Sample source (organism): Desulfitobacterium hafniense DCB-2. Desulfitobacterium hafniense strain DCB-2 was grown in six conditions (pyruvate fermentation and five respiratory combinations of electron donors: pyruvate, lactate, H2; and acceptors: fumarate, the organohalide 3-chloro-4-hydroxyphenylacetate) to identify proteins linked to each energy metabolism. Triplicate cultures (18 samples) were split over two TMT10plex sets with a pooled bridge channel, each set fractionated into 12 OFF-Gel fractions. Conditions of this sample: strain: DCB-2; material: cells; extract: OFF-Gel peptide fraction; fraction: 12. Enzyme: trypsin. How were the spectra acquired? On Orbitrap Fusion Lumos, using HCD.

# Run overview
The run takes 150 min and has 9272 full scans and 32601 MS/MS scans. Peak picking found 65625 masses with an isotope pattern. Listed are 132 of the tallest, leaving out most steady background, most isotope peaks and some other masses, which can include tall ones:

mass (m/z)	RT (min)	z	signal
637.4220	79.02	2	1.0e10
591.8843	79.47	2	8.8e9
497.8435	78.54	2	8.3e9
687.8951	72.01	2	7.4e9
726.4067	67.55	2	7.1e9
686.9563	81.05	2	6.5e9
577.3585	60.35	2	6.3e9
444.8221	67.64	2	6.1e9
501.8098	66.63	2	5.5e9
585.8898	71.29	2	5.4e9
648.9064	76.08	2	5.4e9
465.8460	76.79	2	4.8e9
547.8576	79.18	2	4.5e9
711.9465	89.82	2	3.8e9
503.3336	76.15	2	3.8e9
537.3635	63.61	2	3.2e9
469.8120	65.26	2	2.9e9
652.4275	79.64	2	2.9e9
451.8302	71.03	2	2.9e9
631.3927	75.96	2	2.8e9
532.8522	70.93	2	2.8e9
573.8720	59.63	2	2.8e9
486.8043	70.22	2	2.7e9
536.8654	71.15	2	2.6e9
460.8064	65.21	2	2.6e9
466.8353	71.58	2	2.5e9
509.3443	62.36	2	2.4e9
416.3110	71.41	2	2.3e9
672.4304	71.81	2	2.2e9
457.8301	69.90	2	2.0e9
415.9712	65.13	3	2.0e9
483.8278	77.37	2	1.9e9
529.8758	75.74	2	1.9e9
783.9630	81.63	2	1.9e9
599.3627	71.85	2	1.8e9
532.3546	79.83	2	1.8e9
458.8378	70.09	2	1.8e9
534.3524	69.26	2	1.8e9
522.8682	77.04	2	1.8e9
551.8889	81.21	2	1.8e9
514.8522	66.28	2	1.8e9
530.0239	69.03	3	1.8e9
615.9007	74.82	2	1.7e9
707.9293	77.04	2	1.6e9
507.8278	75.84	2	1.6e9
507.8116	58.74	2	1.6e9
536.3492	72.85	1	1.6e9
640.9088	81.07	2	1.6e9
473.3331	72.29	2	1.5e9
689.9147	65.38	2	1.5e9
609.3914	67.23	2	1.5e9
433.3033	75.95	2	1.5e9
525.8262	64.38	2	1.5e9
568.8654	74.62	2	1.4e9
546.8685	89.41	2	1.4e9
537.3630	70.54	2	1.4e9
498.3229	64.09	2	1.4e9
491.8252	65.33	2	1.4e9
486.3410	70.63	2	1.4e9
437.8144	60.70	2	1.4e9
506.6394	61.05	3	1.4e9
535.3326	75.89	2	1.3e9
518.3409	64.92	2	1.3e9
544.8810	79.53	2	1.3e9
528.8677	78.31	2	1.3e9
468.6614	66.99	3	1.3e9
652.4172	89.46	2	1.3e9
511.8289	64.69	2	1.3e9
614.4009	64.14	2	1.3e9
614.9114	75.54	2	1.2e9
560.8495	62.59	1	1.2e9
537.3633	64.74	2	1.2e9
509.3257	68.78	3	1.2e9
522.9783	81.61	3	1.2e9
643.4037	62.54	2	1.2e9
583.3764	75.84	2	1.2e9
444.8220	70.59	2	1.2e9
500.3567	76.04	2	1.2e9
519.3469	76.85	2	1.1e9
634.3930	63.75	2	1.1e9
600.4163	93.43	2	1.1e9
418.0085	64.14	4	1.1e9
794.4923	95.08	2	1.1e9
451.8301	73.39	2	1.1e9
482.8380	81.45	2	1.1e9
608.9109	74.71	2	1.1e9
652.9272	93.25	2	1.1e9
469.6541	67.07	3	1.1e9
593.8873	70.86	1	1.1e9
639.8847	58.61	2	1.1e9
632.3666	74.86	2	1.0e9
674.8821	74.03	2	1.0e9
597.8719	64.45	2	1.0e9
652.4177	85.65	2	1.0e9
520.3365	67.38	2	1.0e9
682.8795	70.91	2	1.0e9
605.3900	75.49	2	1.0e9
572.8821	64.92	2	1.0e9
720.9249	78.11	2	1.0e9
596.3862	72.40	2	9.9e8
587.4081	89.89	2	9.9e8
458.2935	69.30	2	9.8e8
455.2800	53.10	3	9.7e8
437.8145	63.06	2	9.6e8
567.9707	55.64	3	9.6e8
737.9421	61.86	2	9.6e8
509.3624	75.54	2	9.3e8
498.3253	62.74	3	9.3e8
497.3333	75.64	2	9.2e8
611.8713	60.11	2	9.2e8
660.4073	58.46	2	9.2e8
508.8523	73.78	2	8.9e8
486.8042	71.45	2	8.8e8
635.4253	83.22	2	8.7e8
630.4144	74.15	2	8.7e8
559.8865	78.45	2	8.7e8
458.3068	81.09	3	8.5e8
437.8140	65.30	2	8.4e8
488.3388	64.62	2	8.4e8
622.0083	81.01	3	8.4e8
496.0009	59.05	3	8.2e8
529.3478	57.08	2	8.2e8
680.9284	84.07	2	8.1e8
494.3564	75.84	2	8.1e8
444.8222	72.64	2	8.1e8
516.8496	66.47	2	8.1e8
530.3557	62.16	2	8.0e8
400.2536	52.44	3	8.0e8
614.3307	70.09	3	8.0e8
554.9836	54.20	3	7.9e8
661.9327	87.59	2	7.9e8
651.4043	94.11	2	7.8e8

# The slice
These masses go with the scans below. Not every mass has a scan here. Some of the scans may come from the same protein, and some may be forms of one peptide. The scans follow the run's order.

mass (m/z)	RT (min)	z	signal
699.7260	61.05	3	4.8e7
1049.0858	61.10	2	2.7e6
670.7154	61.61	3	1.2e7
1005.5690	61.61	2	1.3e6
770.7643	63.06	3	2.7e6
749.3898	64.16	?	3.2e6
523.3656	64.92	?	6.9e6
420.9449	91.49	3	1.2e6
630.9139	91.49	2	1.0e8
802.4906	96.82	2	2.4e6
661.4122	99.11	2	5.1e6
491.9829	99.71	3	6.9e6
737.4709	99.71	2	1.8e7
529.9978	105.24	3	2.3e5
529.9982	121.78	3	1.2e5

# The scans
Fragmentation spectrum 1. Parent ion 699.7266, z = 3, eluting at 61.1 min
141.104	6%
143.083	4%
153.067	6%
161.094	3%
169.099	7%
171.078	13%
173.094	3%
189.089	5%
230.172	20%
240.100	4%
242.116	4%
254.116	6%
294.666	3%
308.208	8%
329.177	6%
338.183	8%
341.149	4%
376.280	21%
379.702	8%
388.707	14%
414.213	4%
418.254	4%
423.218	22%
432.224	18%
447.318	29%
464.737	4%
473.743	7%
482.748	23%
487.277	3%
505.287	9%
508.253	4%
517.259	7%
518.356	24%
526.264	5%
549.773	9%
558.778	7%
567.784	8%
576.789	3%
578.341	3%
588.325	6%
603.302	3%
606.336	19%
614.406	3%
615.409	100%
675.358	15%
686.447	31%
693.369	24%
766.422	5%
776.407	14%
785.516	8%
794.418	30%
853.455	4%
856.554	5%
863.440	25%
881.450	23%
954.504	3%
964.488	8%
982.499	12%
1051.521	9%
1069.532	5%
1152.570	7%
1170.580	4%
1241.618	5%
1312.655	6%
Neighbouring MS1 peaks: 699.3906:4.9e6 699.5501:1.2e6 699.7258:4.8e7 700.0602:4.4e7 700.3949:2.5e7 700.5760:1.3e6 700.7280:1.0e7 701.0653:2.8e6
Peak assignments:
y1: 376.280
y2: 447.318
y3: 518.356
y4: 615.409
y4++: 308.208
y5: 686.447
y6: 785.516
y7: 856.554
b2: 418.254
b3: 505.287
b4: 606.336
b5: 693.369
b6: 794.418
b7: 881.450
b8: 982.499
b9: 1069.532
b10: 1170.580
b11: 1241.618
b12: 1312.655
b3-H2O: 487.277
b4-H2O: 588.325
b5-H2O: 675.358
b6-H2O: 776.407
b7-H2O: 863.440
b8-H2O: 964.488
b9-H2O: 1051.521
b10-H2O: 1152.570
a4: 578.341
a6: 766.422
a7: 853.455
a8: 954.504
internal-AP-CO: 141.104
internal-AA: 143.083
internal-TS-CO: 161.094
internal-AP: 169.099
internal-TS-H2O: 171.078
internal-TA: 173.094
internal-TS: 189.089
whole tag: 230.172
Proposed peptide: [+229.1629]-STSTSTSTSTAAVAPAAK[+229.1629] [near certain]
From: Peptidoglycan-binding LysM (Dhaf_2242, B8FSR2)

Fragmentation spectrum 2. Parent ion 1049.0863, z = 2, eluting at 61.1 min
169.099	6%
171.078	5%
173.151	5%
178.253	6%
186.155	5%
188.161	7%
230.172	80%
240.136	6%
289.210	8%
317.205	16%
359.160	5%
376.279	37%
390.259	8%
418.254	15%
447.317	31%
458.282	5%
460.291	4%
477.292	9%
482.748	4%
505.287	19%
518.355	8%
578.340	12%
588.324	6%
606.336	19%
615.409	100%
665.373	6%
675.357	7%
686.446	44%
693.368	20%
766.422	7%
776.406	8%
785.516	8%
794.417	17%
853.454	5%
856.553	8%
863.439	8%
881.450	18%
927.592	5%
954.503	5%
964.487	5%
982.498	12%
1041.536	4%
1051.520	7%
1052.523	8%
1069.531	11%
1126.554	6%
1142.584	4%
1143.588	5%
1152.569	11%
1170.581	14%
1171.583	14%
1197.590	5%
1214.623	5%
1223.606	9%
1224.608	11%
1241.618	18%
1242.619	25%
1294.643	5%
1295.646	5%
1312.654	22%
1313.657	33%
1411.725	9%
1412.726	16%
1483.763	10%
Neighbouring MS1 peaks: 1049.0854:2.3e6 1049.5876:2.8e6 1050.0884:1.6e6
Same neutral mass as scan 1, at another charge and at about the same time. Shared peaks include that scan's b12, y1, y2, y3, y4, y5, y6 and y7.
Peak assignments:
y1: 376.279
y2: 447.317
y3: 518.355
y4: 615.409
y5: 686.446
y6: 785.516
y7: 856.553
y8: 927.592
b1: 317.205
b2: 418.254
b3: 505.287
b4: 606.336
b5: 693.368
b6: 794.417
b7: 881.450
b8: 982.498
b9: 1069.531
b10: 1170.581
b11: 1241.618
b12: 1312.654
b13: 1411.725
b4-H2O: 588.324
b5-H2O: 675.357
b6-H2O: 776.406
b7-H2O: 863.439
b8-H2O: 964.487
b9-H2O: 1051.520
b10-H2O: 1152.569
b11-H2O: 1223.606
b12-H2O: 1294.643
a1: 289.210
a2: 390.259
a3: 477.292
a4: 578.340
a5: 665.373
a6: 766.422
a7: 853.454
a8: 954.503
a9: 1041.536
a10: 1142.584
internal-AP: 169.099
internal-APA: 240.136
whole tag: 230.172
b9-H2O 13C: 1052.523
a10 13C: 1143.588
b10 13C: 1171.583
b11-H2O 13C: 1224.608
b11 13C: 1242.619
b12-H2O 13C: 1295.646
b12 13C: 1313.657
Proposed peptide: [+229.1629]-STSTSTSTSTAAVAPAAK[+229.1629] [near certain]
From: Peptidoglycan-binding LysM (Dhaf_2242, B8FSR2)

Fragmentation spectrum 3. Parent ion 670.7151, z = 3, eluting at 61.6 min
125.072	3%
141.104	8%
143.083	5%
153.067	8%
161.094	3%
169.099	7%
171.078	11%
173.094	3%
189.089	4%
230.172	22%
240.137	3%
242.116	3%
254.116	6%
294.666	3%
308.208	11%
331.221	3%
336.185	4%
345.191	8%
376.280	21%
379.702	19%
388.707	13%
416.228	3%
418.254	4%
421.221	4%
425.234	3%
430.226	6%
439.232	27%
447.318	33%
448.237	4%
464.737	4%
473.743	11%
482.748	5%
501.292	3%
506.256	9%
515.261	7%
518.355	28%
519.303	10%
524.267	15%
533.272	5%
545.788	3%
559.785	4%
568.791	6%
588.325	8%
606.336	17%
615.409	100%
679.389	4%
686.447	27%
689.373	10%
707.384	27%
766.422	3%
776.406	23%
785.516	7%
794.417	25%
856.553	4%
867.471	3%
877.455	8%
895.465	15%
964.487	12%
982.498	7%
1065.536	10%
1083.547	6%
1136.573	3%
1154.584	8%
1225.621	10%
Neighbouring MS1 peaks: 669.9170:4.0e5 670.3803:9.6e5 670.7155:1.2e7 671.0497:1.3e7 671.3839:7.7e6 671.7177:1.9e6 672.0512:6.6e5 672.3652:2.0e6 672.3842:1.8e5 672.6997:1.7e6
Relative to scan 1, the neutral mass is about 87.03 Da lighter. Recurring here: that scan's y1, y2, y3, y4, y4++, y5, y6 and y7. Moved by the same mass: that scan's b2 to 331.221 (b1 here), b3 to 418.254 (b2 here), b4 to 519.303 (b3 here), b5 to 606.336 (b4 here), b6 to 707.384 (b5 here).
Peak assignments:
y1: 376.280
y2: 447.318
y3: 518.355
y4: 615.409
y4++: 308.208
y5: 686.447
y6: 785.516
y7: 856.553
b1: 331.221
b2: 418.254
b3: 519.303
b4: 606.336
b5: 707.384
b6: 794.417
b7: 895.465
b8: 982.498
b9: 1083.547
b10: 1154.584
b11: 1225.621
b3-H2O: 501.292
b4-H2O: 588.325
b5-H2O: 689.373
b6-H2O: 776.406
b7-H2O: 877.455
b8-H2O: 964.487
b9-H2O: 1065.536
b10-H2O: 1136.573
a5: 679.389
a6: 766.422
a7: 867.471
internal-AP-CO: 141.104
internal-AA: 143.083
internal-ST-CO: 161.094
internal-AP: 169.099
internal-ST-H2O: 171.078
internal-TA: 173.094
internal-ST: 189.089
internal-APA: 240.137
whole tag: 230.172
Proposed peptide: [+229.1629]-TSTSTSTSTAAVAPAAK[+229.1629] [near certain]
From: Peptidoglycan-binding LysM (Dhaf_2242, B8FSR2)

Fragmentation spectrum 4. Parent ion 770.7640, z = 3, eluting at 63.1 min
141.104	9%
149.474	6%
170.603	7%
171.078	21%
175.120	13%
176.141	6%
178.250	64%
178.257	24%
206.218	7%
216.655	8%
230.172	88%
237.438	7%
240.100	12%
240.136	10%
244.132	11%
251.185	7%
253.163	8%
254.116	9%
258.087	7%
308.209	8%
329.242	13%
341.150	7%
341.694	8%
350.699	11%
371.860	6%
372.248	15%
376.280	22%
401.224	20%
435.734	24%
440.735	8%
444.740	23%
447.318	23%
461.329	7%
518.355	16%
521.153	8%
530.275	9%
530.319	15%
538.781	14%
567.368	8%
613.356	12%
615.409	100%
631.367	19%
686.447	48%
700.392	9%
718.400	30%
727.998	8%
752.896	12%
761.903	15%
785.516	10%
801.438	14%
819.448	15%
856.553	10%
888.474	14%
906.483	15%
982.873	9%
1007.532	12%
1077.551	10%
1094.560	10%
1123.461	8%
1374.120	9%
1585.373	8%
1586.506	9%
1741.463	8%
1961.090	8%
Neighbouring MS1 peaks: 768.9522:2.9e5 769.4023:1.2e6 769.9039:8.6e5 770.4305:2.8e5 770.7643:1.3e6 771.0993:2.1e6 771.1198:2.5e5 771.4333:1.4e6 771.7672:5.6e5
Compared with scan 2, the neutral mass is about 213.11 Da heavier. The peaks in common include scan 2's y1, y2, y3, y4, y5, y6 and y7. Shifted by that mass: scan 2's b1 to 530.319 (b4 here), b2 to 631.367 (b5 here), b3 to 718.400 (b6 here), b4 to 819.448 (b7 here), b5 to 906.483 (b8 here).
Peak assignments:
y1: 376.280
y2: 447.318
y3: 518.355
y4: 615.409
y4++: 308.209
y5: 686.447
y6: 785.516
y7: 856.553
b2: 372.248
b4: 530.319
b5: 631.367
b6: 718.400
b7: 819.448
b8: 906.483
b9: 1007.532
b10: 1094.560
b5-H2O: 613.356
b6-H2O: 700.392
b7-H2O: 801.438
b8-H2O: 888.474
internal-APA: 240.136
internal-TAA: 244.132
whole tag: 230.172
Proposed peptide: [+229.1629]-AAASTSTSTSTSTAAVAPAAK[+229.1629] [near certain]
From: Peptidoglycan-binding LysM (Dhaf_2242, B8FSR2)

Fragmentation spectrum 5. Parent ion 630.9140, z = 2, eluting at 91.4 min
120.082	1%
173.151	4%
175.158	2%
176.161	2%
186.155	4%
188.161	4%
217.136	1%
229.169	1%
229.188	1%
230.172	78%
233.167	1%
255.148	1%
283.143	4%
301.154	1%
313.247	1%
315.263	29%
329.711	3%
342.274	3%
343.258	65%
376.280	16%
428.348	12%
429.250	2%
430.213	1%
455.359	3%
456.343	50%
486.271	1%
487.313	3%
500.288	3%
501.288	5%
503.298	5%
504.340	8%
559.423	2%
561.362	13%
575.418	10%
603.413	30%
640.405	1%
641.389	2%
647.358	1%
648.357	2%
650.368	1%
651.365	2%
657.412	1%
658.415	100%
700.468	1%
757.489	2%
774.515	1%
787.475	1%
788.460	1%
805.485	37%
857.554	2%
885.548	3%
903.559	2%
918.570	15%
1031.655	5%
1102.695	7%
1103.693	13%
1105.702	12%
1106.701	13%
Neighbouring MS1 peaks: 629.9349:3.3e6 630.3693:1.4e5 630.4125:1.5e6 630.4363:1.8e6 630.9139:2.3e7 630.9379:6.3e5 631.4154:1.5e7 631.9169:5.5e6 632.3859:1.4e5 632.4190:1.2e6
Peak assignments:
y1: 376.280
y2: 504.340
y3: 561.362
y4: 658.415
y4++: 329.711
y5: 805.485
y6: 918.570
b1: 343.258
b2: 456.343
b3: 603.413
b4: 700.468
b5: 757.489
b6: 885.548
y2-NH3: 487.313
y4-H2O: 640.405
y4-NH3: 641.389
y5-NH3: 788.460
a1: 315.263
a2: 428.348
a3: 575.418
a6: 857.554
internal-PGQ: 283.143
internal-FPGQ: 430.213
imm(F): 120.082
whole tag: 230.172
Proposed peptide: [+229.1629]-LIFPGQK[+229.1629] [near certain]
From: Peptidoglycan-binding LysM (Dhaf_2242, B8FSR2)

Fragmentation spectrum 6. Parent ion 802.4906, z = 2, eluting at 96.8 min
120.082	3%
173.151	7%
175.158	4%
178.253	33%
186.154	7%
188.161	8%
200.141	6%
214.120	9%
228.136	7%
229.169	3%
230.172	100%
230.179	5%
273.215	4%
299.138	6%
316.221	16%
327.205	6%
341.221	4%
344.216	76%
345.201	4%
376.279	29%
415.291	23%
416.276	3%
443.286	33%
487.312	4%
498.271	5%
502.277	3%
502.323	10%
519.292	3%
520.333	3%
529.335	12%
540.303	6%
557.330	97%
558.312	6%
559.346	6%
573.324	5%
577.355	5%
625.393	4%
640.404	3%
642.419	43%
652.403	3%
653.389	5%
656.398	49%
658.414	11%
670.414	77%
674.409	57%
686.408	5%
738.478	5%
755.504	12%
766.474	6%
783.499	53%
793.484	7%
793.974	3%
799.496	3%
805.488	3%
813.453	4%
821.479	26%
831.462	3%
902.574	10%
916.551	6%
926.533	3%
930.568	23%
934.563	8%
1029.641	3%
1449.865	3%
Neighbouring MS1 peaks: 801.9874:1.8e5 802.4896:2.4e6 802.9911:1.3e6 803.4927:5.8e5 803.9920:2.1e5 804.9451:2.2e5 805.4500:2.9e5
Peak assignments: no ion series assigned
Proposed peptide: unassigned

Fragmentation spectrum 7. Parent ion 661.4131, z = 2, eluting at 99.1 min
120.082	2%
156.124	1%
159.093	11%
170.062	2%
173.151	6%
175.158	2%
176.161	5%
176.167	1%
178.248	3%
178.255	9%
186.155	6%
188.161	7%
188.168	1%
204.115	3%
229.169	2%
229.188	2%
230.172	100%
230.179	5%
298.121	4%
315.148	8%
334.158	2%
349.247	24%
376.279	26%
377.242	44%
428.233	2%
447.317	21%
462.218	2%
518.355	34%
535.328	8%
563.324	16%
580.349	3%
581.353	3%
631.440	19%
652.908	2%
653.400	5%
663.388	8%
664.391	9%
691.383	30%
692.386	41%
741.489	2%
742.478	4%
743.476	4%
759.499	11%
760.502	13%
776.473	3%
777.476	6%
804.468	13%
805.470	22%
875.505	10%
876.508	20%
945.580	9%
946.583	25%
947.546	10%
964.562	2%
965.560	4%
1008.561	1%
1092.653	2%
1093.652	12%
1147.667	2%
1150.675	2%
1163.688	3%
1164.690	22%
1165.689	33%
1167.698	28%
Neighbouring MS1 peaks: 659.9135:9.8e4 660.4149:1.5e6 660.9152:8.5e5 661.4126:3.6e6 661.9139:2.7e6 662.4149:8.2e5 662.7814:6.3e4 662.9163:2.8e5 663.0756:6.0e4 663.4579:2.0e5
Peak assignments:
y1: 376.279
y2: 447.317
y3: 518.355
y4: 631.440
y5: 759.499
y6: 945.580
b1: 377.242
b2: 563.324
b3: 691.383
b4: 804.468
b5: 875.505
y5-NH3: 742.478
a1: 349.247
a2: 535.328
a3: 663.388
a4: 776.473
internal-WQI: 428.233
imm(F): 120.082
imm(W): 159.093
whole tag: 230.172
Proposed peptide: [+229.1629]-FWQIAAK[+229.1629] [near certain]
From: Peptidoglycan-binding LysM (Dhaf_2242, B8FSR2)

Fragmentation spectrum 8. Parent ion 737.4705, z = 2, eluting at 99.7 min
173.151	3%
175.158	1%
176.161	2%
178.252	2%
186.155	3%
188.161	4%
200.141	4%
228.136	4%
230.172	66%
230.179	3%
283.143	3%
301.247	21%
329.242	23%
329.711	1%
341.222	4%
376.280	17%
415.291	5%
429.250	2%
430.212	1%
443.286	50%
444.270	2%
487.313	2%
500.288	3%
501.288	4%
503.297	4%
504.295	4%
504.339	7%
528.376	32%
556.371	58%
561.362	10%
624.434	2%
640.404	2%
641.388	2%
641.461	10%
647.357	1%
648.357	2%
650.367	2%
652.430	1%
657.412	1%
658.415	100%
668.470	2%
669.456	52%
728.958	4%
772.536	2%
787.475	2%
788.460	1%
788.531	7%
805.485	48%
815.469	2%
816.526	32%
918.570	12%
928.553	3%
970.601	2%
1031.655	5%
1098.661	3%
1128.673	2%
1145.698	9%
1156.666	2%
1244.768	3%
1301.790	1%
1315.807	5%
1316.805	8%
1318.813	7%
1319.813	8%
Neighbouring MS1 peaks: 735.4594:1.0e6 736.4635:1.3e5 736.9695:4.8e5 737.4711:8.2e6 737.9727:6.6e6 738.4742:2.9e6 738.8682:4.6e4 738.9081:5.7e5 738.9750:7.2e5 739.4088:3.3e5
Relative to scan 5, the neutral mass is about 213.11 Da heavier. The peaks in common include that scan's y1, y2, y3, y4, y4++, y5 and y6. Shifted by that mass: scan 5's b1 to 556.371 (b3 here), b2 to 669.456 (b4 here), b3 to 816.526 (b5 here), b5 to 970.601 (b7 here), b6 to 1098.661 (b8 here).
Peak assignments:
y1: 376.280
y2: 504.339
y3: 561.362
y4: 658.415
y4++: 329.711
y5: 805.485
y6: 918.570
y7: 1031.655
y8: 1145.698
b1: 329.242
b2: 443.286
b3: 556.371
b4: 669.456
b5: 816.526
b7: 970.601
b8: 1098.661
y2-NH3: 487.313
y4-H2O: 640.404
y4-NH3: 641.388
y5-NH3: 788.460
y8-NH3: 1128.673
b4-NH3: 652.430
a1: 301.247
a2: 415.291
a3: 528.376
a4: 641.461
a5: 788.531
precursor-NH3++: 728.958
internal-NL-CO: 200.141
internal-NL: 228.136
internal-PGQ: 283.143
internal-NLI: 341.222
internal-FPGQ: 430.212
whole tag: 230.172
Proposed peptide: [+229.1629]-VNLIFPGQK[+229.1629] [near certain]
From: Peptidoglycan-binding LysM (Dhaf_2242, B8FSR2)

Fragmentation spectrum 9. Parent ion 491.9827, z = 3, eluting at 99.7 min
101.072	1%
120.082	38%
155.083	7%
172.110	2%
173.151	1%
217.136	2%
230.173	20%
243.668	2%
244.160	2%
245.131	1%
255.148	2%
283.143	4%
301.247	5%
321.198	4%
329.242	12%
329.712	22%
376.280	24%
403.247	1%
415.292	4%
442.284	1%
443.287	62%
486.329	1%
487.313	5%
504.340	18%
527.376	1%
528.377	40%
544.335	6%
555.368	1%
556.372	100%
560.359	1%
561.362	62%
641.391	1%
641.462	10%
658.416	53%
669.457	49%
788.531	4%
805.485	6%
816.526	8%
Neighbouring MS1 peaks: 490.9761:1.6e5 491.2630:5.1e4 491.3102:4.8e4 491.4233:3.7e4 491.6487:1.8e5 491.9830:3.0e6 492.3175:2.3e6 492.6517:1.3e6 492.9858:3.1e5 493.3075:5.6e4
Same neutral mass as scan 8, in a different charge state and at about the same time. Shared peaks include scan 8's b4, b5, y1, y2, y3, y4, y4++ and y5.
Peak assignments:
y1: 376.280
y2: 504.340
y3: 561.362
y4: 658.416
y4++: 329.712
y5: 805.485
y5++: 403.247
b1: 329.242
b2: 443.287
b3: 556.372
b4: 669.457
b5: 816.526
y2-H2O: 486.329
y2-NH3: 487.313
y2-NH3++: 244.160
y3-NH3: 544.335
y4-NH3: 641.391
y4-NH3++: 321.198
a1: 301.247
a2: 415.292
a3: 528.377
a4: 641.462
a5: 788.531
internal-PG: 155.083
internal-FP-CO: 217.136
internal-FP: 245.131
internal-PGQ: 283.143
imm(Q): 101.072
imm(F): 120.082
whole tag: 230.173
Proposed peptide: [+229.1629]-VNLIFPGQK[+229.1629] [near certain]
From: Peptidoglycan-binding LysM (Dhaf_2242, B8FSR2)

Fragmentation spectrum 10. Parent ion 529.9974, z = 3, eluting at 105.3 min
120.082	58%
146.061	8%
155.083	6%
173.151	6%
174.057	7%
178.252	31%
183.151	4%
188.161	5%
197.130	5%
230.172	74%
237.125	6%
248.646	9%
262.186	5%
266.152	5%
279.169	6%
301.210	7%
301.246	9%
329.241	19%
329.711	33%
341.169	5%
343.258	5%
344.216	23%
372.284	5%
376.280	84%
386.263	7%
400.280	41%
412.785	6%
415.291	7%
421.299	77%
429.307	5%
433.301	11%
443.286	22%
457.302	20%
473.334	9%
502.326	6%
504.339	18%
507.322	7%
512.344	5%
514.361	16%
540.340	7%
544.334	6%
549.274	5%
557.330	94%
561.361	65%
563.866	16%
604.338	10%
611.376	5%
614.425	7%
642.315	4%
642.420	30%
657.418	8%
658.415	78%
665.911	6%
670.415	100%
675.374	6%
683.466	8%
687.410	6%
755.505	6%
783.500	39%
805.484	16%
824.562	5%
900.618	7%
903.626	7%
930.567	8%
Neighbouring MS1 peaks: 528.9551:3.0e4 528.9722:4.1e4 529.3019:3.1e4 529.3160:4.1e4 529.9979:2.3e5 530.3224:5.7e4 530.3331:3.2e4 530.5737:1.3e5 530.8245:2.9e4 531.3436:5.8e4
Relative to scan 8, the neutral mass is about 114.04 Da heavier. The peaks in common include that scan's y1, y2, y3, y4, y4++ and y5. Shifted by that mass: scan 8's b1 to 443.286 (b2 here), b2 to 557.330 (b3 here), b3 to 670.415 (b4 here), b4 to 783.500 (b5 here), b5 to 930.567 (b6 here).
Peak assignments:
y1: 376.280
y2: 504.339
y3: 561.361
y4: 658.415
y4++: 329.711
y5: 805.484
b1: 344.216
b2: 443.286
b3: 557.330
b4: 670.415
b5: 783.500
b6: 930.567
y3-NH3: 544.334
a2: 415.291
a4: 642.420
a5: 755.505
internal-PG: 155.083
imm(F): 120.082
whole tag: 230.172
Proposed peptide: [+229.1629]-NVNLIFPGQK[+229.1629] [near certain]
From: Peptidoglycan-binding LysM (Dhaf_2242, B8FSR2)

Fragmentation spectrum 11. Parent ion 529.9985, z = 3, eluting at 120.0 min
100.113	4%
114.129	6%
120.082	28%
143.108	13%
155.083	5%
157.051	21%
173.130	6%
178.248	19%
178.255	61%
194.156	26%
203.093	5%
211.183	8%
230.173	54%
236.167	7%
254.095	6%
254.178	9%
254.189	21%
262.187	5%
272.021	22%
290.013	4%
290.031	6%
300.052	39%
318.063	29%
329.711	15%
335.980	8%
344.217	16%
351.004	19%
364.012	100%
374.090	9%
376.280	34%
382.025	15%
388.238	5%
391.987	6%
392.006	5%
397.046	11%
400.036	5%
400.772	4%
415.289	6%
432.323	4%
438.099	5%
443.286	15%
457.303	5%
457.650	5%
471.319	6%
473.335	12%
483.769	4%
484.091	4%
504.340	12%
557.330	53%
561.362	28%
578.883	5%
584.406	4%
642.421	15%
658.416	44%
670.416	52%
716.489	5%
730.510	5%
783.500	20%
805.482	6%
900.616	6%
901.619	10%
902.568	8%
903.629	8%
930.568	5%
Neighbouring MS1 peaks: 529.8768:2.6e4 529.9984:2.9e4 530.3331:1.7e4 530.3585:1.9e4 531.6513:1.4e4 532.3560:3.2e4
The same precursor as scan 10, but 15 min later. Shared peaks include scan 10's b5, b6, y1, y2, y3, y4, y4++ and y5.
Peak assignments:
y1: 376.280
y2: 504.340
y3: 561.362
y4: 658.416
y4++: 329.711
y5: 805.482
b1: 344.217
b2: 443.286
b3: 557.330
b4: 670.416
b5: 783.500
b6: 930.568
a2: 415.289
a4: 642.421
imm(F): 120.082
whole tag: 230.173
Proposed peptide: [+229.1629]-NVNLIFPGQK[+229.1629] [near certain]
From: Peptidoglycan-binding LysM (Dhaf_2242, B8FSR2)

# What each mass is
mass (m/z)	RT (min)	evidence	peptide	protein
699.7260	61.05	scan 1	[+229.1629]-STSTSTSTSTAAVAPAAK[+229.1629]	Peptidoglycan-binding LysM (B8FSR2)
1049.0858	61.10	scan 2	[+229.1629]-STSTSTSTSTAAVAPAAK[+229.1629]	Peptidoglycan-binding LysM (B8FSR2)
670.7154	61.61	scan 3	[+229.1629]-TSTSTSTSTAAVAPAAK[+229.1629]	Peptidoglycan-binding LysM (B8FSR2)
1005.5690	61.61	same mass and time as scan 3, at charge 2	[+229.1629]-TSTSTSTSTAAVAPAAK[+229.1629]	Peptidoglycan-binding LysM (B8FSR2)
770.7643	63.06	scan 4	[+229.1629]-AAASTSTSTSTSTAAVAPAAK[+229.1629]	Peptidoglycan-binding LysM (B8FSR2)
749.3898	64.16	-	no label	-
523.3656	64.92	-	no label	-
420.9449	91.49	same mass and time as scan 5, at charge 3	[+229.1629]-LIFPGQK[+229.1629]	Peptidoglycan-binding LysM (B8FSR2)
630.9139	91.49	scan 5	[+229.1629]-LIFPGQK[+229.1629]	Peptidoglycan-binding LysM (B8FSR2)
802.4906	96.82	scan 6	no label	-
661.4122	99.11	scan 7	[+229.1629]-FWQIAAK[+229.1629]	Peptidoglycan-binding LysM (B8FSR2)
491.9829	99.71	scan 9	[+229.1629]-VNLIFPGQK[+229.1629]	Peptidoglycan-binding LysM (B8FSR2)
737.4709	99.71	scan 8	[+229.1629]-VNLIFPGQK[+229.1629]	Peptidoglycan-binding LysM (B8FSR2)
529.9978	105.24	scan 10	[+229.1629]-NVNLIFPGQK[+229.1629]	Peptidoglycan-binding LysM (B8FSR2)
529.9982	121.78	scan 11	[+229.1629]-NVNLIFPGQK[+229.1629]	Peptidoglycan-binding LysM (B8FSR2)

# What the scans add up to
- Scans 1, 2, 3, 4, 5, 7, 8, 9, 10 and 11: 7 peptides of Peptidoglycan-binding LysM (Dhaf_2242, B8FSR2). These scans cover residues 78-84, 101-110 and 119-139 of its 334 residues.